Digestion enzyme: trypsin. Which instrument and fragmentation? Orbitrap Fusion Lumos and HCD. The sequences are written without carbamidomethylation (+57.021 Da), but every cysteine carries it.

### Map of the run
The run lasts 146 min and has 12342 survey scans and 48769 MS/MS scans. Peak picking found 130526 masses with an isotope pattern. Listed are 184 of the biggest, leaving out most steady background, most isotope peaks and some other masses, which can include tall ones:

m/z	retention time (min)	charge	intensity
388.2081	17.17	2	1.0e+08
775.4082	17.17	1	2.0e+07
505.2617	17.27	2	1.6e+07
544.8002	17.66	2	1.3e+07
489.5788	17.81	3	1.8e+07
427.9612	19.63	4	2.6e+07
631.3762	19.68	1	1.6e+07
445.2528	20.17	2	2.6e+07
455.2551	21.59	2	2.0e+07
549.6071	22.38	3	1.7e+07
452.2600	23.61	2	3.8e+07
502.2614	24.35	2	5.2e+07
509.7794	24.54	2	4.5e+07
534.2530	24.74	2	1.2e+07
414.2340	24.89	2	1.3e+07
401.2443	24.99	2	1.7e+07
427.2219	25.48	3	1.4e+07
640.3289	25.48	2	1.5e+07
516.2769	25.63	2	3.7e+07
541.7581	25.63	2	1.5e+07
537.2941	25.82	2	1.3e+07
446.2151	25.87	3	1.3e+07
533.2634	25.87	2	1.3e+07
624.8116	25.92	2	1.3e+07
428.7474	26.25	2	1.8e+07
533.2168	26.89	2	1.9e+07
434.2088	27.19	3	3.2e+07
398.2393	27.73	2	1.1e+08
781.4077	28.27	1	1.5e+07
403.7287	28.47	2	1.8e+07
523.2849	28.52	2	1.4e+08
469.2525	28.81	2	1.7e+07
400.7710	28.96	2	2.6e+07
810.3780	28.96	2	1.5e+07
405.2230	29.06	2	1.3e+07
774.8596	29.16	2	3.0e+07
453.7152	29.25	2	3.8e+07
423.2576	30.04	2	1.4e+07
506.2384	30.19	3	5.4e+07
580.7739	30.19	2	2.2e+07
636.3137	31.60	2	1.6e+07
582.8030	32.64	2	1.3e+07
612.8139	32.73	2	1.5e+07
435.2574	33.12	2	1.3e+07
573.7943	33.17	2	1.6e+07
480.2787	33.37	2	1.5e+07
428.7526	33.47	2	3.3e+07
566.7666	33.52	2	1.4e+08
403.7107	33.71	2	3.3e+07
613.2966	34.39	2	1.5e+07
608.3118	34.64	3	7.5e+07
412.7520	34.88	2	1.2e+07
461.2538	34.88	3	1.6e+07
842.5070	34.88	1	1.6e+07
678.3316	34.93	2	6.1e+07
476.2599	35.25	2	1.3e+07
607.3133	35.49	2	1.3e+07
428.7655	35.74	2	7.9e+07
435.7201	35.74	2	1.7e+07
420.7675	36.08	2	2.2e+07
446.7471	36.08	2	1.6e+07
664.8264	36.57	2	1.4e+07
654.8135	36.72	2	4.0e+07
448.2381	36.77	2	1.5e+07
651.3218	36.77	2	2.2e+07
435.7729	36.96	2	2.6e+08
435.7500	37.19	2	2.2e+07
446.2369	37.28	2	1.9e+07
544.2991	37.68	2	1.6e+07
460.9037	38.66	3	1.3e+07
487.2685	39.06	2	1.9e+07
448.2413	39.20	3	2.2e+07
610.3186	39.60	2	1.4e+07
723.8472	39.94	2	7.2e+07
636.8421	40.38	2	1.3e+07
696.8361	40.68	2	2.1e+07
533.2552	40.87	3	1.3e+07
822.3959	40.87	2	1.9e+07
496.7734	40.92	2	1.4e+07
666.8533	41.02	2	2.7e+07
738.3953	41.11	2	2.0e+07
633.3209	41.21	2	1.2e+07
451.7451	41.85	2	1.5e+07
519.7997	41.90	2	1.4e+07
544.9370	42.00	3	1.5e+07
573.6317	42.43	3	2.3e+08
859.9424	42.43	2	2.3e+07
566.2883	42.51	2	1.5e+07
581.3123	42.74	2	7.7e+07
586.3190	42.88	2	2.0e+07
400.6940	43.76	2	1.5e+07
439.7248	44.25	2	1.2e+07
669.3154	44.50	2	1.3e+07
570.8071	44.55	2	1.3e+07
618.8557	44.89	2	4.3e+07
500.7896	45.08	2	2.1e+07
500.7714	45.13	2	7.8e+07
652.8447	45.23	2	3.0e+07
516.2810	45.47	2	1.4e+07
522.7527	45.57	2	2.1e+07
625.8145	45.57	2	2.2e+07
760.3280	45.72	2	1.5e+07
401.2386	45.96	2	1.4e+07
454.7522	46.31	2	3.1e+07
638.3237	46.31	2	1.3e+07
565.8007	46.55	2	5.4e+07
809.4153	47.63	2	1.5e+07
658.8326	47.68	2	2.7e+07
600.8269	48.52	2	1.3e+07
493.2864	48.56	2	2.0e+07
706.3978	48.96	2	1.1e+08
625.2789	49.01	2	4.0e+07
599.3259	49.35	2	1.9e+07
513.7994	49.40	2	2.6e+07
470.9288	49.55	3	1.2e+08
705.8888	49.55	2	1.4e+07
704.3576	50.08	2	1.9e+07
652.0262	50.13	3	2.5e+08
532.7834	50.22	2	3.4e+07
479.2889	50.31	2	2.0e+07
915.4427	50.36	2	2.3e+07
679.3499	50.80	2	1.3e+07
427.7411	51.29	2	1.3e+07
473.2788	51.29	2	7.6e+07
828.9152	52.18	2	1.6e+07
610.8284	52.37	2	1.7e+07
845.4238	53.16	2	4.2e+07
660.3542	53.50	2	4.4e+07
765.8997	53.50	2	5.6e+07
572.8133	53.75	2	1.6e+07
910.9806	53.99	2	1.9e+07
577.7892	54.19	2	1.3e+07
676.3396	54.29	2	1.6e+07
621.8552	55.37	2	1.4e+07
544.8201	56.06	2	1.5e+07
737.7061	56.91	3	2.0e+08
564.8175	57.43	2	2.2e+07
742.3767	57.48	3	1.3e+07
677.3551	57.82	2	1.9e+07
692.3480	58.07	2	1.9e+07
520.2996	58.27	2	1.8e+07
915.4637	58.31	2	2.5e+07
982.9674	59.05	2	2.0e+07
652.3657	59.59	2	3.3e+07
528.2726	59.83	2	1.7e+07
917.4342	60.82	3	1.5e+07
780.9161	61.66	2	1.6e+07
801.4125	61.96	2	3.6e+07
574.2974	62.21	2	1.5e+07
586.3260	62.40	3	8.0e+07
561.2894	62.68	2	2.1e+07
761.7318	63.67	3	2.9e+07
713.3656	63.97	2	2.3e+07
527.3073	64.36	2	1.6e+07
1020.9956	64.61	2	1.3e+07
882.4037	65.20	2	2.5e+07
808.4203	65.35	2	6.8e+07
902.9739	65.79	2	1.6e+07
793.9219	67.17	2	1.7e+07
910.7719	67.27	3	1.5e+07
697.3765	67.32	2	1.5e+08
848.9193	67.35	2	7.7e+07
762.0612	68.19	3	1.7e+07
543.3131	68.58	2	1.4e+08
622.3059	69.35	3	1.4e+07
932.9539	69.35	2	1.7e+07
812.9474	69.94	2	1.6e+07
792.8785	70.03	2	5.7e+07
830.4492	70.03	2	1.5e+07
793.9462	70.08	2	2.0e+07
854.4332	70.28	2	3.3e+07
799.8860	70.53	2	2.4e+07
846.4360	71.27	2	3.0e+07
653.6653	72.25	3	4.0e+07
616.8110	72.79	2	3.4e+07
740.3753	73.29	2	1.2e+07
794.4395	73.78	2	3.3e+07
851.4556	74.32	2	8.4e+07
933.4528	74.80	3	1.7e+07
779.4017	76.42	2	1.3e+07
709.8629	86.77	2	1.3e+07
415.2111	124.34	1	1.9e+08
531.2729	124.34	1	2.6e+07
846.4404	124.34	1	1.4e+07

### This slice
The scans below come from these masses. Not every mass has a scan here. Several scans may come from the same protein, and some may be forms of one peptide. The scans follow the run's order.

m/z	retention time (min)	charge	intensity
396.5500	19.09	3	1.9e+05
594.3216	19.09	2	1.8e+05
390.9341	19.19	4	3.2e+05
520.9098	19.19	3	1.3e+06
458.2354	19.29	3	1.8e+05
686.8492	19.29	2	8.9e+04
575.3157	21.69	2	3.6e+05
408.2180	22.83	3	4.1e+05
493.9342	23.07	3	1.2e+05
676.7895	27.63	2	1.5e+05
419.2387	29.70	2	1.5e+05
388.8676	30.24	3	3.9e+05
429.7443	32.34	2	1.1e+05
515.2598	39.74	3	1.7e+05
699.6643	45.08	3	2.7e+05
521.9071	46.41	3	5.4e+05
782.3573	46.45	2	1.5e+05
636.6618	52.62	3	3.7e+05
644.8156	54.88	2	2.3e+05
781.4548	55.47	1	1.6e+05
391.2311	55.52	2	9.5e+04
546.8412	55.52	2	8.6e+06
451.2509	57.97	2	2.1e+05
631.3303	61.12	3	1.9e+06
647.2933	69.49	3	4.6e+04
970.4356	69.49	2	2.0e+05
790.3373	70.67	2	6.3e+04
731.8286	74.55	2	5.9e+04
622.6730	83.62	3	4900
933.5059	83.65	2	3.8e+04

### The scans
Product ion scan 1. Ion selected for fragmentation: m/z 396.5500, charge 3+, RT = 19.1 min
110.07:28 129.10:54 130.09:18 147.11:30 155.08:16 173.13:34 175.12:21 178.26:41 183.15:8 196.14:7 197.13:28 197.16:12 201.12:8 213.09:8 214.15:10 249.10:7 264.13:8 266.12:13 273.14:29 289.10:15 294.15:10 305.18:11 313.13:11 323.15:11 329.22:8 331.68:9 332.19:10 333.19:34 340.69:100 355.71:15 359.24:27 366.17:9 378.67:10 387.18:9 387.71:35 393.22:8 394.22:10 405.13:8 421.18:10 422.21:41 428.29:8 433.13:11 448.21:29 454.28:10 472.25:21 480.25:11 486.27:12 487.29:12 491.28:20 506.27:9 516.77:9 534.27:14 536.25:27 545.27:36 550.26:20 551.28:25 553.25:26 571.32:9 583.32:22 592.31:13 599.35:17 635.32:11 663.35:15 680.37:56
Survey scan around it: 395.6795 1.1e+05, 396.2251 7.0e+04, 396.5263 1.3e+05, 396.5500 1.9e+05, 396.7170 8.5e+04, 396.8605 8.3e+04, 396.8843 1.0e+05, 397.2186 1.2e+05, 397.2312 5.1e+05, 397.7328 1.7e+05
Proposed peptide: KVTVTNPDTGR (highly likely)
Ions assigned: 175.12 (y1), 333.19 (y3), 448.21 (y4), 545.27 (y5), 273.14 (y5²⁺), 329.22 (b3), 428.29 (b4), 264.13 (y5-H2O²⁺)

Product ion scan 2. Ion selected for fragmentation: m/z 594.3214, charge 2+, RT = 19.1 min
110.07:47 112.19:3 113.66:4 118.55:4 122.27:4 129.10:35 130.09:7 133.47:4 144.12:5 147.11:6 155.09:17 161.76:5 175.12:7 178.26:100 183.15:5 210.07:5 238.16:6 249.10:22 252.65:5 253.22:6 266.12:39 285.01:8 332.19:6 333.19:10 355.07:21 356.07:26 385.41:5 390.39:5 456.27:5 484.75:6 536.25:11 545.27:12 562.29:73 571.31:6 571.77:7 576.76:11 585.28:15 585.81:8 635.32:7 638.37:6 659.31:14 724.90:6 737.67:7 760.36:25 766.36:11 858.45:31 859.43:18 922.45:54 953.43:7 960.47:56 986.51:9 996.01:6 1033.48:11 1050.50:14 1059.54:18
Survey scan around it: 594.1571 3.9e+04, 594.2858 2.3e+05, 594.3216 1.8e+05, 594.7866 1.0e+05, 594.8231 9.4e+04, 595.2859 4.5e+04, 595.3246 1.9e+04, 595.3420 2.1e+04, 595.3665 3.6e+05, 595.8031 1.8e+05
The same neutral mass as scan 1, in a different charge state and at about the same time. Recurring here: scan 1's y1, y3 and y5.
Proposed peptide: KVTVTNPDTGR (almost certain)
Ions assigned: 175.12 (y1), 333.19 (y3), 545.27 (y5), 659.31 (y6), 760.36 (y7), 859.43 (y8), 960.47 (y9), 1059.54 (y10), 585.81 (p-NH3²⁺)

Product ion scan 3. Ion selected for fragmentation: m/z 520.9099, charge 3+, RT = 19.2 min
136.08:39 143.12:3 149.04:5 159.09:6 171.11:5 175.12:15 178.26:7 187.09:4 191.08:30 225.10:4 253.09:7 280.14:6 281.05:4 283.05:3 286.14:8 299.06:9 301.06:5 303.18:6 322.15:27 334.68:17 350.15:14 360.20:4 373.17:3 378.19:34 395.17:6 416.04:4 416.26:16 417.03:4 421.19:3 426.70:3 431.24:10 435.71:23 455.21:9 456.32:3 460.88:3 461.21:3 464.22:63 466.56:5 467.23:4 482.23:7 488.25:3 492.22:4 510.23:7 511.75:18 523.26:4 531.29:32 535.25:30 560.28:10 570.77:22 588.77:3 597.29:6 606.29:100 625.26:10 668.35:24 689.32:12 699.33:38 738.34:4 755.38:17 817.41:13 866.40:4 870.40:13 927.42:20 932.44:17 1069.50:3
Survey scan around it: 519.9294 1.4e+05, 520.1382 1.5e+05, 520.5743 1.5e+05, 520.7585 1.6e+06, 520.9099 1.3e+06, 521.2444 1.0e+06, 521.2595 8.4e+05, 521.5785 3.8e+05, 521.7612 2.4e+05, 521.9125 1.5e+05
Proposed peptide: YWAAHDKEEAANR (almost certain)
Ions assigned: 175.12 (y1), 360.20 (y3), 431.24 (y4), 560.28 (y5), 689.32 (y6), 817.41 (y7), 932.44 (y8), 1069.50 (y9), 535.25 (y9²⁺), 570.77 (y10²⁺), 606.29 (y11²⁺), 699.33 (y12²⁺), 466.56 (y12³⁺), 350.15 (b2), 421.19 (b3), 492.22 (b4), 597.29 (y11-H2O²⁺), 322.15 (a2), 225.10 (internal HD-CO), 253.09 (internal HD), 280.14 (internal AAH), 395.17 (internal AAHD), 136.08 (Y immonium), 159.09 (W immonium)
Likely also present: LGDSHDLQR, charge 2, m/z 520.76; its peaks: 171.11 (b2), 286.14 (b3), 303.18 (y2), 373.17 (b4), 416.26 (y3), 510.23 (b5), 531.29 (y4), 625.26 (b6), 668.35 (y5), 738.34 (b7), 755.38 (y6), 866.40 (b8), 870.40 (y7), 927.42 (y8)

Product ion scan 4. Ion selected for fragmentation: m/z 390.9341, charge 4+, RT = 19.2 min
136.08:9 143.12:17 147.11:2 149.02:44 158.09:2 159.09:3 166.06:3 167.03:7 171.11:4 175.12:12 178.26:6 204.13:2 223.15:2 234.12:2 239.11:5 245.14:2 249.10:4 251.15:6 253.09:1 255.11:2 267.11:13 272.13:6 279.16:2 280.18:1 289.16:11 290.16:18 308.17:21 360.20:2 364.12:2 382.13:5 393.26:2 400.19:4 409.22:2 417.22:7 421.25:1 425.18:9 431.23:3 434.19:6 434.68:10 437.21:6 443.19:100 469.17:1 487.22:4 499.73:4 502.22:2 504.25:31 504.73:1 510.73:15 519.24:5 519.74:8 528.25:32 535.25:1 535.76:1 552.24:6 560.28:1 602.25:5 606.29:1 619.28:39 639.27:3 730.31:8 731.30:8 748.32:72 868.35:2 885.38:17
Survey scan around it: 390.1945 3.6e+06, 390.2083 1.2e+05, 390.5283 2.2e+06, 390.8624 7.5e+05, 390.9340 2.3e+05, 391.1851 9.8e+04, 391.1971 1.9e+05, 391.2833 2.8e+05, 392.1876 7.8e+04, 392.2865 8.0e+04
The same neutral mass as scan 3, in a different charge state and at about the same time. The peaks in common include scan 3's y1, y3, y4, y5, y9²⁺ and y11²⁺.
Proposed peptide: YWAAHDKEEAANR (highly likely)
Ions assigned: 175.12 (y1), 289.16 (y2), 360.20 (y3), 431.23 (y4), 560.28 (y5), 535.25 (y9²⁺), 606.29 (y11²⁺), 158.09 (y1-NH3), 272.13 (y2-NH3), 136.08 (Y immonium), 159.09 (W immonium), 535.76 (y9²⁺ iso1)
Likely also present: LGIHEDSQNR, charge 3, m/z 390.19; its peaks: 171.11 (b2), 417.22 (y3), 421.25 (b4), 504.25 (y4), 619.28 (y5), 748.32 (y6), 885.38 (y7)

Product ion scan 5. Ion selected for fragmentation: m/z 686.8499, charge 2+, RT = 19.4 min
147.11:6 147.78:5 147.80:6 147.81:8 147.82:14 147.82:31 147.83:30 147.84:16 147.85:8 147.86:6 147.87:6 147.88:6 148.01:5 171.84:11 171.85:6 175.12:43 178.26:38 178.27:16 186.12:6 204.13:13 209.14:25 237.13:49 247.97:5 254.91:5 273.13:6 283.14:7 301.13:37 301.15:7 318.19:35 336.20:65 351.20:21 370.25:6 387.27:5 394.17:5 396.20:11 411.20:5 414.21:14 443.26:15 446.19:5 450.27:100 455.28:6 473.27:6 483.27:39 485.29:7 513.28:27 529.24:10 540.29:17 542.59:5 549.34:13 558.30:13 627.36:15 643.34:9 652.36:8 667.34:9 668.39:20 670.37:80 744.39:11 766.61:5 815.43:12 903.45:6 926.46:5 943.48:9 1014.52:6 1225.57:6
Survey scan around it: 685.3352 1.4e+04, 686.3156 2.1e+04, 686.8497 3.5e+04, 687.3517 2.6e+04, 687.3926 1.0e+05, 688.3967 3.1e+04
Proposed peptide: GAQTAQATAEPAAGK via the M+1 peak (highly likely)
Ions assigned: 147.11 (y1), 204.13 (y2), 443.26 (y5), 643.34 (y7), 744.39 (y8), 815.43 (y9), 943.48 (y10), 1014.52 (y11), 1225.57 (b14), 186.12 (y2-H2O), 926.46 (y10-NH3), 411.20 (b5-H2O)

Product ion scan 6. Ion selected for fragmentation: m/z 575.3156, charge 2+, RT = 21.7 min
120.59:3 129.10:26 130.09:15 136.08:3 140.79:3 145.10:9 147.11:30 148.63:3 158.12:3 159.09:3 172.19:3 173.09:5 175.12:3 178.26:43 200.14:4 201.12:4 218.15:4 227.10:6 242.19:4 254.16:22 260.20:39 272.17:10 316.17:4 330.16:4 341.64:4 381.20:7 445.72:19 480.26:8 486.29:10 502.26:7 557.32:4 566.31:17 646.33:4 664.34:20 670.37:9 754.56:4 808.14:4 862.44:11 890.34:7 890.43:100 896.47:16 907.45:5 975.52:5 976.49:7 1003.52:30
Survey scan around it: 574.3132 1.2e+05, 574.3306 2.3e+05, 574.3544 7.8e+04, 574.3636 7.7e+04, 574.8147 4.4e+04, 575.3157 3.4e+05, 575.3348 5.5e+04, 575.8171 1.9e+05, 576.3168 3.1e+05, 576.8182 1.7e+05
Proposed peptide: PRPEPSPEIK (almost certain)
Ions assigned: 147.11 (y1), 260.20 (y2), 486.29 (y4), 670.37 (y6), 896.47 (y8), 254.16 (b2), 480.26 (b4), 664.34 (b6), 381.20 (b7²⁺), 890.43 (b8), 445.72 (b8²⁺), 1003.52 (b9), 502.26 (b9²⁺), 129.10 (y1-H2O), 130.09 (y1-NH3), 242.19 (y2-H2O), 646.33 (b6-H2O), 862.44 (a8), 975.52 (a9), 566.31 (p-H2O²⁺), 227.10 (internal PE)

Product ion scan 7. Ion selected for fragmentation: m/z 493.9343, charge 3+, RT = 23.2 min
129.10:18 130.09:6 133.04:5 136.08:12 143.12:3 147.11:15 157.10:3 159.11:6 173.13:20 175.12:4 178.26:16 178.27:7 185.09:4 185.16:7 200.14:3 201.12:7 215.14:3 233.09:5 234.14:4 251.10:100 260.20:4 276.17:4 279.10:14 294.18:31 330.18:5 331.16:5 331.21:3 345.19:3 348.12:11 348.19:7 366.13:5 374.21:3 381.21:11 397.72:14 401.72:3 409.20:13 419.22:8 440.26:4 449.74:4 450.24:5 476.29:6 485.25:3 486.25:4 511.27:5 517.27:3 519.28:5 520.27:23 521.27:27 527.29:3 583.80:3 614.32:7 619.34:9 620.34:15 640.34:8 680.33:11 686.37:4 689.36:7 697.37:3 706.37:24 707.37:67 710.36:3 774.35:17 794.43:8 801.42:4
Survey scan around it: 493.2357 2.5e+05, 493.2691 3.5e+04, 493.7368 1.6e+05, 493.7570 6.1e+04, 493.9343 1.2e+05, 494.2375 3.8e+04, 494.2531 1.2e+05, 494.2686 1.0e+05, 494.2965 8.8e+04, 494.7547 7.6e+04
Proposed peptide: SILEKDPSVHQAR (highly likely)
Ions assigned: 175.12 (y1), 374.21 (y3), 511.27 (y4), 697.37 (y6), 794.43 (y7), 397.72 (y7²⁺), 519.28 (y9²⁺), 583.80 (y10²⁺), 640.34 (y11²⁺), 201.12 (b2), 686.37 (b6), 173.13 (a2)
Likely also present: DYSVTANSK, charge 2, m/z 492.73; its peaks: 147.11 (y1), 234.14 (y2), 279.10 (b2), 348.19 (y3), 366.13 (b3), 419.22 (y4), 520.27 (y5), 619.34 (y6), 706.37 (y7)

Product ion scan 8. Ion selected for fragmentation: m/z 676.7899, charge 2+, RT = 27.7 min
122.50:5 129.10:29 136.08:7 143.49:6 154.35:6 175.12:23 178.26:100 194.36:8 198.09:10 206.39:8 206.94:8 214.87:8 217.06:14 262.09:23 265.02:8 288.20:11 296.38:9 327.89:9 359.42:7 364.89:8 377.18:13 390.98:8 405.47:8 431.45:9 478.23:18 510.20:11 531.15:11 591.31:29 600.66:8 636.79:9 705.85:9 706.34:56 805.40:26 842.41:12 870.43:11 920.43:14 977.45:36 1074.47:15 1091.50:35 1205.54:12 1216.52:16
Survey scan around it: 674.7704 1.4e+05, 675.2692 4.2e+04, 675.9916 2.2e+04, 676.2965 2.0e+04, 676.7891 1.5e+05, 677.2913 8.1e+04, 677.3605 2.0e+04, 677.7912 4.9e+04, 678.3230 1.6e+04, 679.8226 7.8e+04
Proposed peptide: M[Oxidation]NNGDVDLTSDR (almost certain)
Ions assigned: 175.12 (y1), 377.18 (y3), 478.23 (y4), 591.31 (y5), 706.34 (y6), 805.40 (y7), 920.43 (y8), 977.45 (y9), 1091.50 (y10), 1205.54 (y11), 262.09 (b2), 1074.47 (y10-NH3), 198.09 (b2-CH4SO), 531.15 (b5-NH3)

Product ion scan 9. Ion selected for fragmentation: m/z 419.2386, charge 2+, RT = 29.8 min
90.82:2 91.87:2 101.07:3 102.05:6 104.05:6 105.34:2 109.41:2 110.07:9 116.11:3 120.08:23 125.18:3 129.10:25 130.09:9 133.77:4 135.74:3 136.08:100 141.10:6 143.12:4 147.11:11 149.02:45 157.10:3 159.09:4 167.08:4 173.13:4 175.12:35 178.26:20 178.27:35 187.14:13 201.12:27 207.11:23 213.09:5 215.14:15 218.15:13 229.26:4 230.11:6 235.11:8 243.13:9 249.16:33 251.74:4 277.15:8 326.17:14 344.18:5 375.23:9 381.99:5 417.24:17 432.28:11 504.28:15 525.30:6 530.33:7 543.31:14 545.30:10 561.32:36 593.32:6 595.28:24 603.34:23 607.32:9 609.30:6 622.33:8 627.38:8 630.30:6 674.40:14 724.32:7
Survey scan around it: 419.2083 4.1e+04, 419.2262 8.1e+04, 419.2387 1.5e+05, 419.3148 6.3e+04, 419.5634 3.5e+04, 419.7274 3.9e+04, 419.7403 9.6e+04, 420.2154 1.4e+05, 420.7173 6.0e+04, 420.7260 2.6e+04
Proposed peptide: YIETLAK (almost certain)
Ions assigned: 147.11 (y1), 218.15 (y2), 432.28 (y4), 561.32 (y5), 674.40 (y6), 277.15 (b2), 129.10 (y1-H2O), 130.09 (y1-NH3), 201.12 (y2-NH3), 543.31 (y5-H2O), 249.16 (a2), 326.17 (internal IET-H2O), 344.18 (internal IET), 102.05 (E immonium), 136.08 (Y immonium)

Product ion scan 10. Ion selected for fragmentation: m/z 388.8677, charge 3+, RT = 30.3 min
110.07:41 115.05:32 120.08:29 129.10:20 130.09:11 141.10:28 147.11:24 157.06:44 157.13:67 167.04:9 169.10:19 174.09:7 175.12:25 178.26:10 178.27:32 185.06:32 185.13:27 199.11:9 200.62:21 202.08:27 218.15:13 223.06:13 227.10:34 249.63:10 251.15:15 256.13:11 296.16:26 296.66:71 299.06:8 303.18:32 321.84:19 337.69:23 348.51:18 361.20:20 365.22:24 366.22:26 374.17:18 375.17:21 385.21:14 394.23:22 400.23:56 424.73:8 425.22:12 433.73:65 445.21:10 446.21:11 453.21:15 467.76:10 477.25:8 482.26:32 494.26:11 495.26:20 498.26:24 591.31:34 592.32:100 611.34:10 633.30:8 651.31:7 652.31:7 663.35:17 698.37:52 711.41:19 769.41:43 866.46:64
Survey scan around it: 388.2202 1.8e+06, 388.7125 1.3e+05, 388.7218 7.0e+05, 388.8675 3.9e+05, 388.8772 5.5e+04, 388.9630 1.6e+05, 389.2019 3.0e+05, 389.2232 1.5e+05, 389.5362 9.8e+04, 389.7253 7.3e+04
Proposed peptide: SNPPASIHWR (almost certain)
Ions assigned: 175.12 (y1), 361.20 (y2), 498.26 (y3), 249.63 (y3²⁺), 611.34 (y4), 698.37 (y5), 769.41 (y6), 385.21 (y6²⁺), 866.46 (y7), 433.73 (y7²⁺), 482.26 (y8²⁺), 321.84 (y8³⁺), 202.08 (b2), 424.73 (y7-H2O²⁺), 185.06 (b2-NH3), 174.09 (a2), 256.13 (internal PAS), 110.07 (H immonium)

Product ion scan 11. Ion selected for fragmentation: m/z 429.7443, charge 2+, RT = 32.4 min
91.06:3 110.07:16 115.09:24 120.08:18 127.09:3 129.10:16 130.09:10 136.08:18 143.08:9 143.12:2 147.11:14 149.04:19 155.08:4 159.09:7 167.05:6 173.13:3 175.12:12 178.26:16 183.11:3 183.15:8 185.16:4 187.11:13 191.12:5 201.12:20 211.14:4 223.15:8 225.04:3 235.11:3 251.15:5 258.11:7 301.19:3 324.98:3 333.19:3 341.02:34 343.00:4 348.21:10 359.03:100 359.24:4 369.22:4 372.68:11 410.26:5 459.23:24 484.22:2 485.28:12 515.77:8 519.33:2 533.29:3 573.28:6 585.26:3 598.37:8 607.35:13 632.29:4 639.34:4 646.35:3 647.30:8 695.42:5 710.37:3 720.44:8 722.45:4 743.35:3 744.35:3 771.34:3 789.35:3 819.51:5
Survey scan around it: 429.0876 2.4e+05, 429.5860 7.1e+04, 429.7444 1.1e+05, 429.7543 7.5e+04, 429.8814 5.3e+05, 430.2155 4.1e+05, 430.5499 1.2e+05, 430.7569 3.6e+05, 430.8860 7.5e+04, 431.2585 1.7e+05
Proposed peptide: YPIVNPR (more likely than not)
Ions assigned: 175.12 (y1), 485.28 (y4), 598.37 (y5), 695.42 (y6), 348.21 (y6²⁺), 136.08 (Y immonium)

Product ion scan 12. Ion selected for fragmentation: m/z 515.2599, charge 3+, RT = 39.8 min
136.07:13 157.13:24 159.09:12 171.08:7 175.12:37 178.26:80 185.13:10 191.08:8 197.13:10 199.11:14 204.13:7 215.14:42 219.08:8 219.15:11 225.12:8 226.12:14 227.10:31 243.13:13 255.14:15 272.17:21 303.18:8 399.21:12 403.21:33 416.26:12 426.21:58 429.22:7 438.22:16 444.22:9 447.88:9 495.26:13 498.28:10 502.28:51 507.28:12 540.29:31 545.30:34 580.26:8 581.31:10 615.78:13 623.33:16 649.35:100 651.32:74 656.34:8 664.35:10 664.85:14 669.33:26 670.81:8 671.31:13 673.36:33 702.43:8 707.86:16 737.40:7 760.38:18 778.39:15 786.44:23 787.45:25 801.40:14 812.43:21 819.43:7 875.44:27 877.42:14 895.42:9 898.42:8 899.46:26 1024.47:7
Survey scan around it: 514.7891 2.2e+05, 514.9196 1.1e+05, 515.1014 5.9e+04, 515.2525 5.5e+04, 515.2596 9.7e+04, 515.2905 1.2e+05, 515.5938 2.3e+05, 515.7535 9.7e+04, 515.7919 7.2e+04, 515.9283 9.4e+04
Proposed peptide: ESARPQPEFVMPR (almost certain)
Ions assigned: 175.12 (y1), 272.17 (y2), 403.21 (y3), 502.28 (y4), 649.35 (y5), 778.39 (y6), 875.44 (y7), 438.22 (y7²⁺), 664.35 (y11²⁺), 707.86 (y12²⁺), 444.22 (b4), 669.33 (b6), 895.42 (b8), 255.14 (y2-NH3), 243.13 (y4-NH3²⁺), 760.38 (y6-H2O), 429.22 (y7-H2O²⁺), 426.21 (b4-H2O), 651.32 (b6-H2O), 877.42 (b8-H2O), 1024.47 (b9-H2O), 199.11 (internal PE-CO), 226.12 (internal PQ), 227.10 (internal PE), 664.85 (y11²⁺ iso1)

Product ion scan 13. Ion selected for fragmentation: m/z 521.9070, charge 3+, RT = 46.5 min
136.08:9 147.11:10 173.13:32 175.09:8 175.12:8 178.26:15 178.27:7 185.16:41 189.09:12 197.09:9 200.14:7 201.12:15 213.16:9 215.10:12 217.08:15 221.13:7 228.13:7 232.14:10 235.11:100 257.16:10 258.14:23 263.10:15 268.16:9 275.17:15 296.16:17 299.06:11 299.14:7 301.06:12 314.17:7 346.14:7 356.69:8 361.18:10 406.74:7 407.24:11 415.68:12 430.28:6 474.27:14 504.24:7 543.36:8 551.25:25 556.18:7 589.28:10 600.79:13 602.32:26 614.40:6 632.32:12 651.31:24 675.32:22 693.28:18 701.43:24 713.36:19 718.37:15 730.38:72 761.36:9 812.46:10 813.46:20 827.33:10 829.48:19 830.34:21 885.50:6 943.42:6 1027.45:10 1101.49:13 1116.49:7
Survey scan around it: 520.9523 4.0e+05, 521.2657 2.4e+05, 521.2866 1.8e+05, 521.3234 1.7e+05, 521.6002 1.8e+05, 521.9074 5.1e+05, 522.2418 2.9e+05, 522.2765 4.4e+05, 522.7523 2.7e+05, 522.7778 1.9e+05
Proposed peptide: DFTVSALHGDMDQK (almost certain)
Ions assigned: 147.11 (y1), 275.17 (y2), 693.28 (y6), 830.34 (y7), 415.68 (y7²⁺), 943.42 (y8), 1101.49 (y10), 551.25 (y10²⁺), 600.79 (y11²⁺), 651.31 (y12²⁺), 263.10 (b2), 257.16 (y2-H2O), 258.14 (y2-NH3), 346.14 (b3-H2O), 235.11 (a2)
Likely also present: VLQSALAAIR, charge 2, m/z 521.32; its peaks: 175.12 (y1), 213.16 (b2), 430.28 (y4), 543.36 (y5), 614.40 (y6), 701.43 (y7)

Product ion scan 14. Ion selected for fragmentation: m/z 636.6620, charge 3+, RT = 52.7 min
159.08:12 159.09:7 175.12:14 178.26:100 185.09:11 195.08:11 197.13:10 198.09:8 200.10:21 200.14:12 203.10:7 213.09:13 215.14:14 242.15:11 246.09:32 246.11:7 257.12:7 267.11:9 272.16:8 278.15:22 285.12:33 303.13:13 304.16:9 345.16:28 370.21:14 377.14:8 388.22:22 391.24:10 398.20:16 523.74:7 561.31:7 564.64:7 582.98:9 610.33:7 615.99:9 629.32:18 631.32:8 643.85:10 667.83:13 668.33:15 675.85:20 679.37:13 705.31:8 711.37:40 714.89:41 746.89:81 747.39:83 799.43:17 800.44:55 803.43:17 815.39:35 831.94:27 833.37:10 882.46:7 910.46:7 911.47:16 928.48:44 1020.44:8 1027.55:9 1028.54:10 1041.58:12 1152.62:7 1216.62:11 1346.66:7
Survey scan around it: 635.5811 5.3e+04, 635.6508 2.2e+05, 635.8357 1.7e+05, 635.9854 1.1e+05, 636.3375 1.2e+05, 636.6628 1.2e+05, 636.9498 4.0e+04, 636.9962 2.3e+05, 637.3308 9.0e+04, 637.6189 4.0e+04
Proposed peptide: SGTGIAAMSVM[Oxidation]RPELIMK (highly likely); alternatively SGTGIAAM[Oxidation]SVMRPELIMK (less likely)
The peaks do not settle the modification site.
Ions assigned under the best match: 278.15 (y2), 391.24 (y3), 610.33 (y10²⁺), 675.85 (y11²⁺), 711.37 (y12²⁺), 746.89 (y13²⁺), 803.43 (y14²⁺), 831.94 (y15²⁺), 882.46 (y16²⁺), 246.11 (b3), 303.13 (b4), 643.85 (y11-CH4SO²⁺), 679.37 (y12-CH4SO²⁺), 714.89 (y13-CH4SO²⁺), 285.12 (b4-H2O), 398.20 (b5-H2O), 242.15 (internal GIA), 272.16 (internal TGI), 747.39 (y13²⁺ iso1)

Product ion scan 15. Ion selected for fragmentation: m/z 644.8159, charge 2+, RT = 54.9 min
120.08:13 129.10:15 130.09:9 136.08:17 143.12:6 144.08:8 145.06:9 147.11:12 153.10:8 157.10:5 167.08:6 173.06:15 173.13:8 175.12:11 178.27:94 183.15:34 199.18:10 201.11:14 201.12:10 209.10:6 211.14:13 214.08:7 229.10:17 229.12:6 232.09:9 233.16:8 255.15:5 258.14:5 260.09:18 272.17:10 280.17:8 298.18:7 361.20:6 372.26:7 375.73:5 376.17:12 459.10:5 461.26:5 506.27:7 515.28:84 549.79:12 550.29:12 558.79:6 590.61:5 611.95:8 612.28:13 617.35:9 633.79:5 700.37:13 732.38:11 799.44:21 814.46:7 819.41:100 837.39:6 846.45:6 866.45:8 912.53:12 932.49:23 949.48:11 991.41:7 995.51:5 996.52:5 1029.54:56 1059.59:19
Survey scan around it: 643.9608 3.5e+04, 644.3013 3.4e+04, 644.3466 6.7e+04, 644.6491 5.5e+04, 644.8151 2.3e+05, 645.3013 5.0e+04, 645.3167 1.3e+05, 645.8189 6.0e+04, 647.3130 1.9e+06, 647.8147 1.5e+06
Proposed peptide: DGSPISDDLLEK (almost certain)
Ions assigned: 147.11 (y1), 617.35 (y5), 732.38 (y6), 819.41 (y7), 932.49 (y8), 1029.54 (y9), 515.28 (y9²⁺), 558.79 (y10²⁺), 173.06 (b2), 260.09 (b3), 129.10 (y1-H2O), 130.09 (y1-NH3), 258.14 (y2-H2O), 506.27 (y9-H2O²⁺), 549.79 (y10-H2O²⁺), 145.06 (a2), 232.09 (a3), 173.13 (internal IS-CO), 183.15 (internal PI-CO), 201.12 (internal IS), 211.14 (internal PI), 229.12 (internal DL), 280.17 (internal SPI-H2O), 298.18 (internal SPI), 550.29 (y10-H2O²⁺ iso1)

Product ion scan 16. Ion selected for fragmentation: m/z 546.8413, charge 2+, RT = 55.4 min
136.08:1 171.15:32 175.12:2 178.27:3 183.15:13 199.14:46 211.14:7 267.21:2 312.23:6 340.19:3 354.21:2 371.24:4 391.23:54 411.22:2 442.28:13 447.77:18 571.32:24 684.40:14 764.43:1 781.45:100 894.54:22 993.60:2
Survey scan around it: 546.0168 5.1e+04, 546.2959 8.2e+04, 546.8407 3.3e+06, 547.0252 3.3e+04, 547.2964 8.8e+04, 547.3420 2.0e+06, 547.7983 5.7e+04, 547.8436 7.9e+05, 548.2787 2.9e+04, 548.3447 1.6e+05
Proposed peptide: VVLPIEAPVR (almost certain)
Ions assigned: 175.12 (y1), 371.24 (y3), 442.28 (y4), 571.32 (y5), 684.40 (y6), 781.45 (y7), 391.23 (y7²⁺), 894.54 (y8), 447.77 (y8²⁺), 993.60 (y9), 199.14 (b2), 312.23 (b3), 354.21 (y3-NH3), 764.43 (y7-NH3), 171.15 (a2), 183.15 (internal LP-CO), 211.14 (internal LP), 340.19 (internal PIE), 411.22 (internal PIEA)

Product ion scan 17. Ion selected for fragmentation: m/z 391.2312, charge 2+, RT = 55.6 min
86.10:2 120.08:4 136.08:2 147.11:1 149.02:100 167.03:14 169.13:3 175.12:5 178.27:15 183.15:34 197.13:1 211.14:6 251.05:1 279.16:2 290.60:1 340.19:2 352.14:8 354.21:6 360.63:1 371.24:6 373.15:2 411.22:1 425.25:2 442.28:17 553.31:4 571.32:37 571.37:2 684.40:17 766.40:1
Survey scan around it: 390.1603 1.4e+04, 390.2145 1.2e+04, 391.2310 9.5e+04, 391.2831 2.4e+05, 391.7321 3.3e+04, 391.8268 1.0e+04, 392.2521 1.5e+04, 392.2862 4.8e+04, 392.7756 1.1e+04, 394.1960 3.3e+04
Relative to scan 16, this peptide measures about 311.22 Da lighter. The two peak together, so the shorter may have broken off the longer in the ion source. Recurring here: that scan's y1, y3, y4, y5 and y6.
Proposed peptide: PIEAPVR (almost certain)
Ions assigned: 175.12 (y1), 371.24 (y3), 442.28 (y4), 571.32 (y5), 684.40 (y6), 211.14 (b2), 340.19 (b3), 411.22 (b4), 354.21 (y3-NH3), 425.25 (y4-NH3), 553.31 (y5-H2O), 183.15 (a2), 169.13 (internal PV-CO), 197.13 (internal PV), 86.10 (L/I immonium)

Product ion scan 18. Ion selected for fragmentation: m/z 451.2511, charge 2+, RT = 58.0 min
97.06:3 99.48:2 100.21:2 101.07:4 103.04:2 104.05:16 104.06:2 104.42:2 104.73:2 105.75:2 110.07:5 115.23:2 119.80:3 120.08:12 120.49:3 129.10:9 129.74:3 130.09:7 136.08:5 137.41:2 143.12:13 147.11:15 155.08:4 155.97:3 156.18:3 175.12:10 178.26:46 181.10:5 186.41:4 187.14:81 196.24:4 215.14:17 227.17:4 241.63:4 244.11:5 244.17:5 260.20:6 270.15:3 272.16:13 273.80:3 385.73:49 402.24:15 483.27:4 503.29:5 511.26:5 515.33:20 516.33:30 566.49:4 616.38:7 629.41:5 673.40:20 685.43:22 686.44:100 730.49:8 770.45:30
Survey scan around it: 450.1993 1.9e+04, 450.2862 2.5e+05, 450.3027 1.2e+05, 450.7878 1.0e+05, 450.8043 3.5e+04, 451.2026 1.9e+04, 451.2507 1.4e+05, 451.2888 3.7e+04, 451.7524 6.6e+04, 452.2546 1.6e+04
Proposed peptide: MPGIGWLK (almost certain)
Ions assigned: 147.11 (y1), 260.20 (y2), 503.29 (y4), 616.38 (y5), 673.40 (y6), 770.45 (y7), 385.73 (y7²⁺), 129.10 (y1-H2O), 130.09 (y1-NH3), 511.26 (internal PGIGW), 104.05 (M immonium)
Likely also present: TLGILGLGR, charge 2, m/z 450.29; its peaks: 175.12 (y1), 215.14 (b2), 272.16 (b3), 402.24 (y4), 515.33 (y5), 685.43 (y7)

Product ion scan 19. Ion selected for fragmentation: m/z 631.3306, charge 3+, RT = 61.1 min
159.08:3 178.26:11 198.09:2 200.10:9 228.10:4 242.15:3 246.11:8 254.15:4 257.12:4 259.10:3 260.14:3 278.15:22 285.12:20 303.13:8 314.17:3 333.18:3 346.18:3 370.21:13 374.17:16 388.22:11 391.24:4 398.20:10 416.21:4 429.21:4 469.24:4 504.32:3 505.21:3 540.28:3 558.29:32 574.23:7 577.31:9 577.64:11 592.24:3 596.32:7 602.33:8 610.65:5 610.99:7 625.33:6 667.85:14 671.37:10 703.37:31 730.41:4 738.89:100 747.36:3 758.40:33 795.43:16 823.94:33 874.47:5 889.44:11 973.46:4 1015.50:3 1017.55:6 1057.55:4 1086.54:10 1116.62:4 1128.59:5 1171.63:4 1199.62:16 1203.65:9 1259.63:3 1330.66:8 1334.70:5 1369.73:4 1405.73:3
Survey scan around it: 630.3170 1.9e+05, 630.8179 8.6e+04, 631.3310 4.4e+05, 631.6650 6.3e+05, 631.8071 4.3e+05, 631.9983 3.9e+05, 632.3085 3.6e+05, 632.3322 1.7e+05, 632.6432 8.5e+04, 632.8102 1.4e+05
Relative to scan 14, the neutral mass is about 15.99 Da lighter. The peaks in common include that scan's b3, b4, y2 and y3. Moved by the same mass, divided by the ion's charge: that scan's y10²⁺ to 602.33, y11²⁺ to 667.85, y12²⁺ to 703.37, y13²⁺ to 738.89, y14²⁺ to 795.43.
Proposed peptide: SGTGIAAMSVMRPELIMK (almost certain)
Ions assigned: 278.15 (y2), 391.24 (y3), 504.32 (y4), 730.41 (y6), 1017.55 (y8), 1116.62 (y9), 1203.65 (y10), 602.33 (y10²⁺), 1334.70 (y11), 667.85 (y11²⁺), 1405.73 (y12), 703.37 (y12²⁺), 738.89 (y13²⁺), 795.43 (y14²⁺), 823.94 (y15²⁺), 874.47 (y16²⁺), 246.11 (b3), 303.13 (b4), 416.21 (b5), 558.29 (b7), 1259.63 (b13), 260.14 (y2-H2O), 228.10 (b3-H2O), 285.12 (b4-H2O), 398.20 (b5-H2O), 469.24 (b6-H2O), 540.28 (b7-H2O), 388.22 (a5), 625.33 (p-H2O³⁺), 159.08 (internal GT), 242.15 (internal GIA)

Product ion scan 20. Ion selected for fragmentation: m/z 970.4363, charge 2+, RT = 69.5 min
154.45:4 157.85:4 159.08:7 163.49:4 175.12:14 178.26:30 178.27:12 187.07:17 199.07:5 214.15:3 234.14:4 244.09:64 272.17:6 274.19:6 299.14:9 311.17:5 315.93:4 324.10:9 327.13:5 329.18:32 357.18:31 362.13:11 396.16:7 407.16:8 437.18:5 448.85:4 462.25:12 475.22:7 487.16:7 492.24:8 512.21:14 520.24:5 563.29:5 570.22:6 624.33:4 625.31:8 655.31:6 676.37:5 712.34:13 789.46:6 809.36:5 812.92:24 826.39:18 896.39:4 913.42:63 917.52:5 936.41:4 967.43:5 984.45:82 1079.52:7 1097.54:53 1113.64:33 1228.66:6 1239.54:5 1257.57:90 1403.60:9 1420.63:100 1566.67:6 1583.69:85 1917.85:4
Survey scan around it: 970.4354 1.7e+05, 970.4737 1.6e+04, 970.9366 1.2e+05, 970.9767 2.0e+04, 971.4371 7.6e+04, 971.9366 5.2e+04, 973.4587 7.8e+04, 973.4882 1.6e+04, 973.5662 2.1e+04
Proposed peptide: DAGIYYCLASNSYGMVR (almost certain)
Ions assigned: 175.12 (y1), 274.19 (y2), 462.25 (y4), 625.31 (y5), 712.34 (y6), 826.39 (y7), 913.42 (y8), 984.45 (y9), 1097.54 (y10), 1257.57 (y11), 1420.63 (y12), 1583.69 (y13), 187.07 (b2), 244.09 (b3), 357.18 (b4), 520.24 (b5), 809.36 (y7-NH3), 896.39 (y8-NH3), 967.43 (y9-NH3), 1079.52 (y10-H2O), 1403.60 (y12-NH3), 1566.67 (y13-NH3), 159.08 (a2), 329.18 (a4), 492.24 (a5), 299.14 (internal YY-CO), 324.10 (internal YC), 327.13 (internal YY), 437.18 (internal YCL), 487.16 (internal YYC)

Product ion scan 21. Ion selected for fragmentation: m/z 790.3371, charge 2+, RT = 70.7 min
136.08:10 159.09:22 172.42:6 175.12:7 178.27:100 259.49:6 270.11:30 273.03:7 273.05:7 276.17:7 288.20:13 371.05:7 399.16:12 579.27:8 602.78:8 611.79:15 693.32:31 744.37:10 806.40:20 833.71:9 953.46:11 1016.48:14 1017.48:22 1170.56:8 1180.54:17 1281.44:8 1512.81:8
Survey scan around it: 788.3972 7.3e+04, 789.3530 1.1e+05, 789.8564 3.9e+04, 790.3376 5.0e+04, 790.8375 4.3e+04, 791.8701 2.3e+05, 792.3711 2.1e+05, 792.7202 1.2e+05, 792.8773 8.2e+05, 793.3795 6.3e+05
Proposed peptide: [Gln->pyro-Glu]-QMDPGDFINSSETR (almost certain)
Ions assigned: 175.12 (y1), 276.17 (y2), 579.27 (y5), 693.32 (y6), 806.40 (y7), 953.46 (y8), 611.79 (y11²⁺), 602.78 (y11-H2O²⁺), 270.11 (internal DPG)

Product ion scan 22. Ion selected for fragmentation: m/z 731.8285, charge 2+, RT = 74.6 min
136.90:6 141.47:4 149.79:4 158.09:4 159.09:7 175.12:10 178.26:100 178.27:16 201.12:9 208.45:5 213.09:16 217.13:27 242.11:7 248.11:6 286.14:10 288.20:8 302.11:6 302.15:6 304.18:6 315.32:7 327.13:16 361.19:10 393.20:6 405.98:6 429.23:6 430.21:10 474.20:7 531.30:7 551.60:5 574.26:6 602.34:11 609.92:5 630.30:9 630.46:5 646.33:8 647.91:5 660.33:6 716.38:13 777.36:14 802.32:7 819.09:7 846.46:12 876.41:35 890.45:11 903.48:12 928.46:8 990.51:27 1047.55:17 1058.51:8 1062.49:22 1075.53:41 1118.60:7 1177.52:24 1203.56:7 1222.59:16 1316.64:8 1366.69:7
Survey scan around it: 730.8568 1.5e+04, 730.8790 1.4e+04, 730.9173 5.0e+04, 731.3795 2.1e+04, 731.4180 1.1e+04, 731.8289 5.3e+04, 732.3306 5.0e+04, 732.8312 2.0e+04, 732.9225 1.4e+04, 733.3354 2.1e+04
Proposed peptide: DGLDWCNAGWLR (almost certain)
Ions assigned: 175.12 (y1), 288.20 (y2), 531.30 (y4), 602.34 (y5), 716.38 (y6), 876.41 (y7), 1062.49 (y8), 1177.52 (y9), 286.14 (b3), 158.09 (y1-NH3), 159.09 (W immonium)

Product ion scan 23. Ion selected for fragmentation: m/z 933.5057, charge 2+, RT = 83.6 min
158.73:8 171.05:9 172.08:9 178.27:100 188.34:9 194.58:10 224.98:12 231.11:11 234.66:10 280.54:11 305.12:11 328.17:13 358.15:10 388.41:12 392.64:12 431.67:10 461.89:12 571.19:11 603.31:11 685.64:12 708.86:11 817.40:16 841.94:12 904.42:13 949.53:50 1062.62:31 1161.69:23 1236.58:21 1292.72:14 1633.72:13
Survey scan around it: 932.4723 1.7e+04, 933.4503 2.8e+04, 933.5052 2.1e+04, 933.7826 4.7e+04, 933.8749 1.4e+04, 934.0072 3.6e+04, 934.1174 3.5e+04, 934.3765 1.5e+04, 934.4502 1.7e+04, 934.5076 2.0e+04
Proposed peptide: FTEPVMVLPSGTFLSLK (highly likely)
Ions assigned: 949.53 (y9), 1062.62 (y10), 1161.69 (y11), 1292.72 (y12), 231.11 (b2-H2O), 328.17 (internal PVM), 603.31 (internal PSGTFL)

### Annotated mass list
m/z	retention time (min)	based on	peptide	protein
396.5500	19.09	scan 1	KVTVTNPDTGR	CNTN1
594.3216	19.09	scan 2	KVTVTNPDTGR	CNTN1
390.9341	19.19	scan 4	YWAAHDKEEAANR	CNTN1
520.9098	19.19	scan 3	YWAAHDKEEAANR	CNTN1
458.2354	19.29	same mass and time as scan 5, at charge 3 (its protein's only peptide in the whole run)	GAQTAQATAEPAAGK via the M+1 peak	IQSEC3 (rests on one peptide)
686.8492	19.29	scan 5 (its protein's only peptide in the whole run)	GAQTAQATAEPAAGK via the M+1 peak	IQSEC3 (rests on one peptide)
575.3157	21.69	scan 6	PRPEPSPEIK	NDUFA8
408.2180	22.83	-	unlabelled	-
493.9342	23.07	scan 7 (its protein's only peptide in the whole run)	SILEKDPSVHQAR	TTC1 (rests on one peptide)
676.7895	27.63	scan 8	M[Oxidation]NNGDVDLTSDR	CNTN1
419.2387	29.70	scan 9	YIETLAK	CLASP2
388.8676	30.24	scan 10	SNPPASIHWR	NCAM2
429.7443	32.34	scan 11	YPIVNPR (uncertain)	HAPLN4, if the peptide is right
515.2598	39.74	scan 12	ESARPQPEFVMPR	ATCAY
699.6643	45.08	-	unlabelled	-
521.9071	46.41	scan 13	DFTVSALHGDMDQK	EIF4A2
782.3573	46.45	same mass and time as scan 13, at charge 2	DFTVSALHGDMDQK	EIF4A2
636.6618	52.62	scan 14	SGTGIAAMSVM[Oxidation]RPELIMK (site uncertain)	ATP6V0C
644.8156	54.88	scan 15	DGSPISDDLLEK	NLN
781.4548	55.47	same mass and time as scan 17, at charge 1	PIEAPVR	MT-CO2
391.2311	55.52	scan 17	PIEAPVR	MT-CO2
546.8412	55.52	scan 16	VVLPIEAPVR	MT-CO2
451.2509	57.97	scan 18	MPGIGWLK	ATCAY
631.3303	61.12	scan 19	SGTGIAAMSVMRPELIMK	ATP6V0C
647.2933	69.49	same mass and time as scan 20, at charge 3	DAGIYYCLASNSYGMVR	CNTN1
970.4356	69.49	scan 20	DAGIYYCLASNSYGMVR	CNTN1
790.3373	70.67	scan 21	[Gln->pyro-Glu]-QMDPGDFINSSETR	CLASP2
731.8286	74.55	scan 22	DGLDWCNAGWLR	HAPLN4
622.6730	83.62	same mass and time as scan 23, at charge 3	FTEPVMVLPSGTFLSLK	STXBP5L
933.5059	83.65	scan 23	FTEPVMVLPSGTFLSLK	STXBP5L

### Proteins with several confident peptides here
- Scans 1, 2, 3, 4, 8 and 20: 4 peptides of Contactin-1 (CNTN1, A0A096MQ08, Papio anubis). These scans cover residues 113-124, 142-158, 790-800 and 878-890 of its 1069 residues.
- Scans 9 and 21: 2 peptides of CLIP-associating protein 1 (CLASP2, A0A2I3MS40, Papio anubis). These scans cover residues 1019-1039 of its 1514 residues.
- Scans 12 and 18: 2 peptides of ATCAY kinesin light chain interacting caytaxin (ATCAY, A0A0A0MWS6, Papio anubis). These scans cover residues 244-251 and 333-345 of its 360 residues.
- Scans 16 and 17: 2 peptides of Cytochrome c oxidase subunit 2 (MT-CO2, P68297, Papio anubis). These scans cover residues 142-151 of its 227 residues.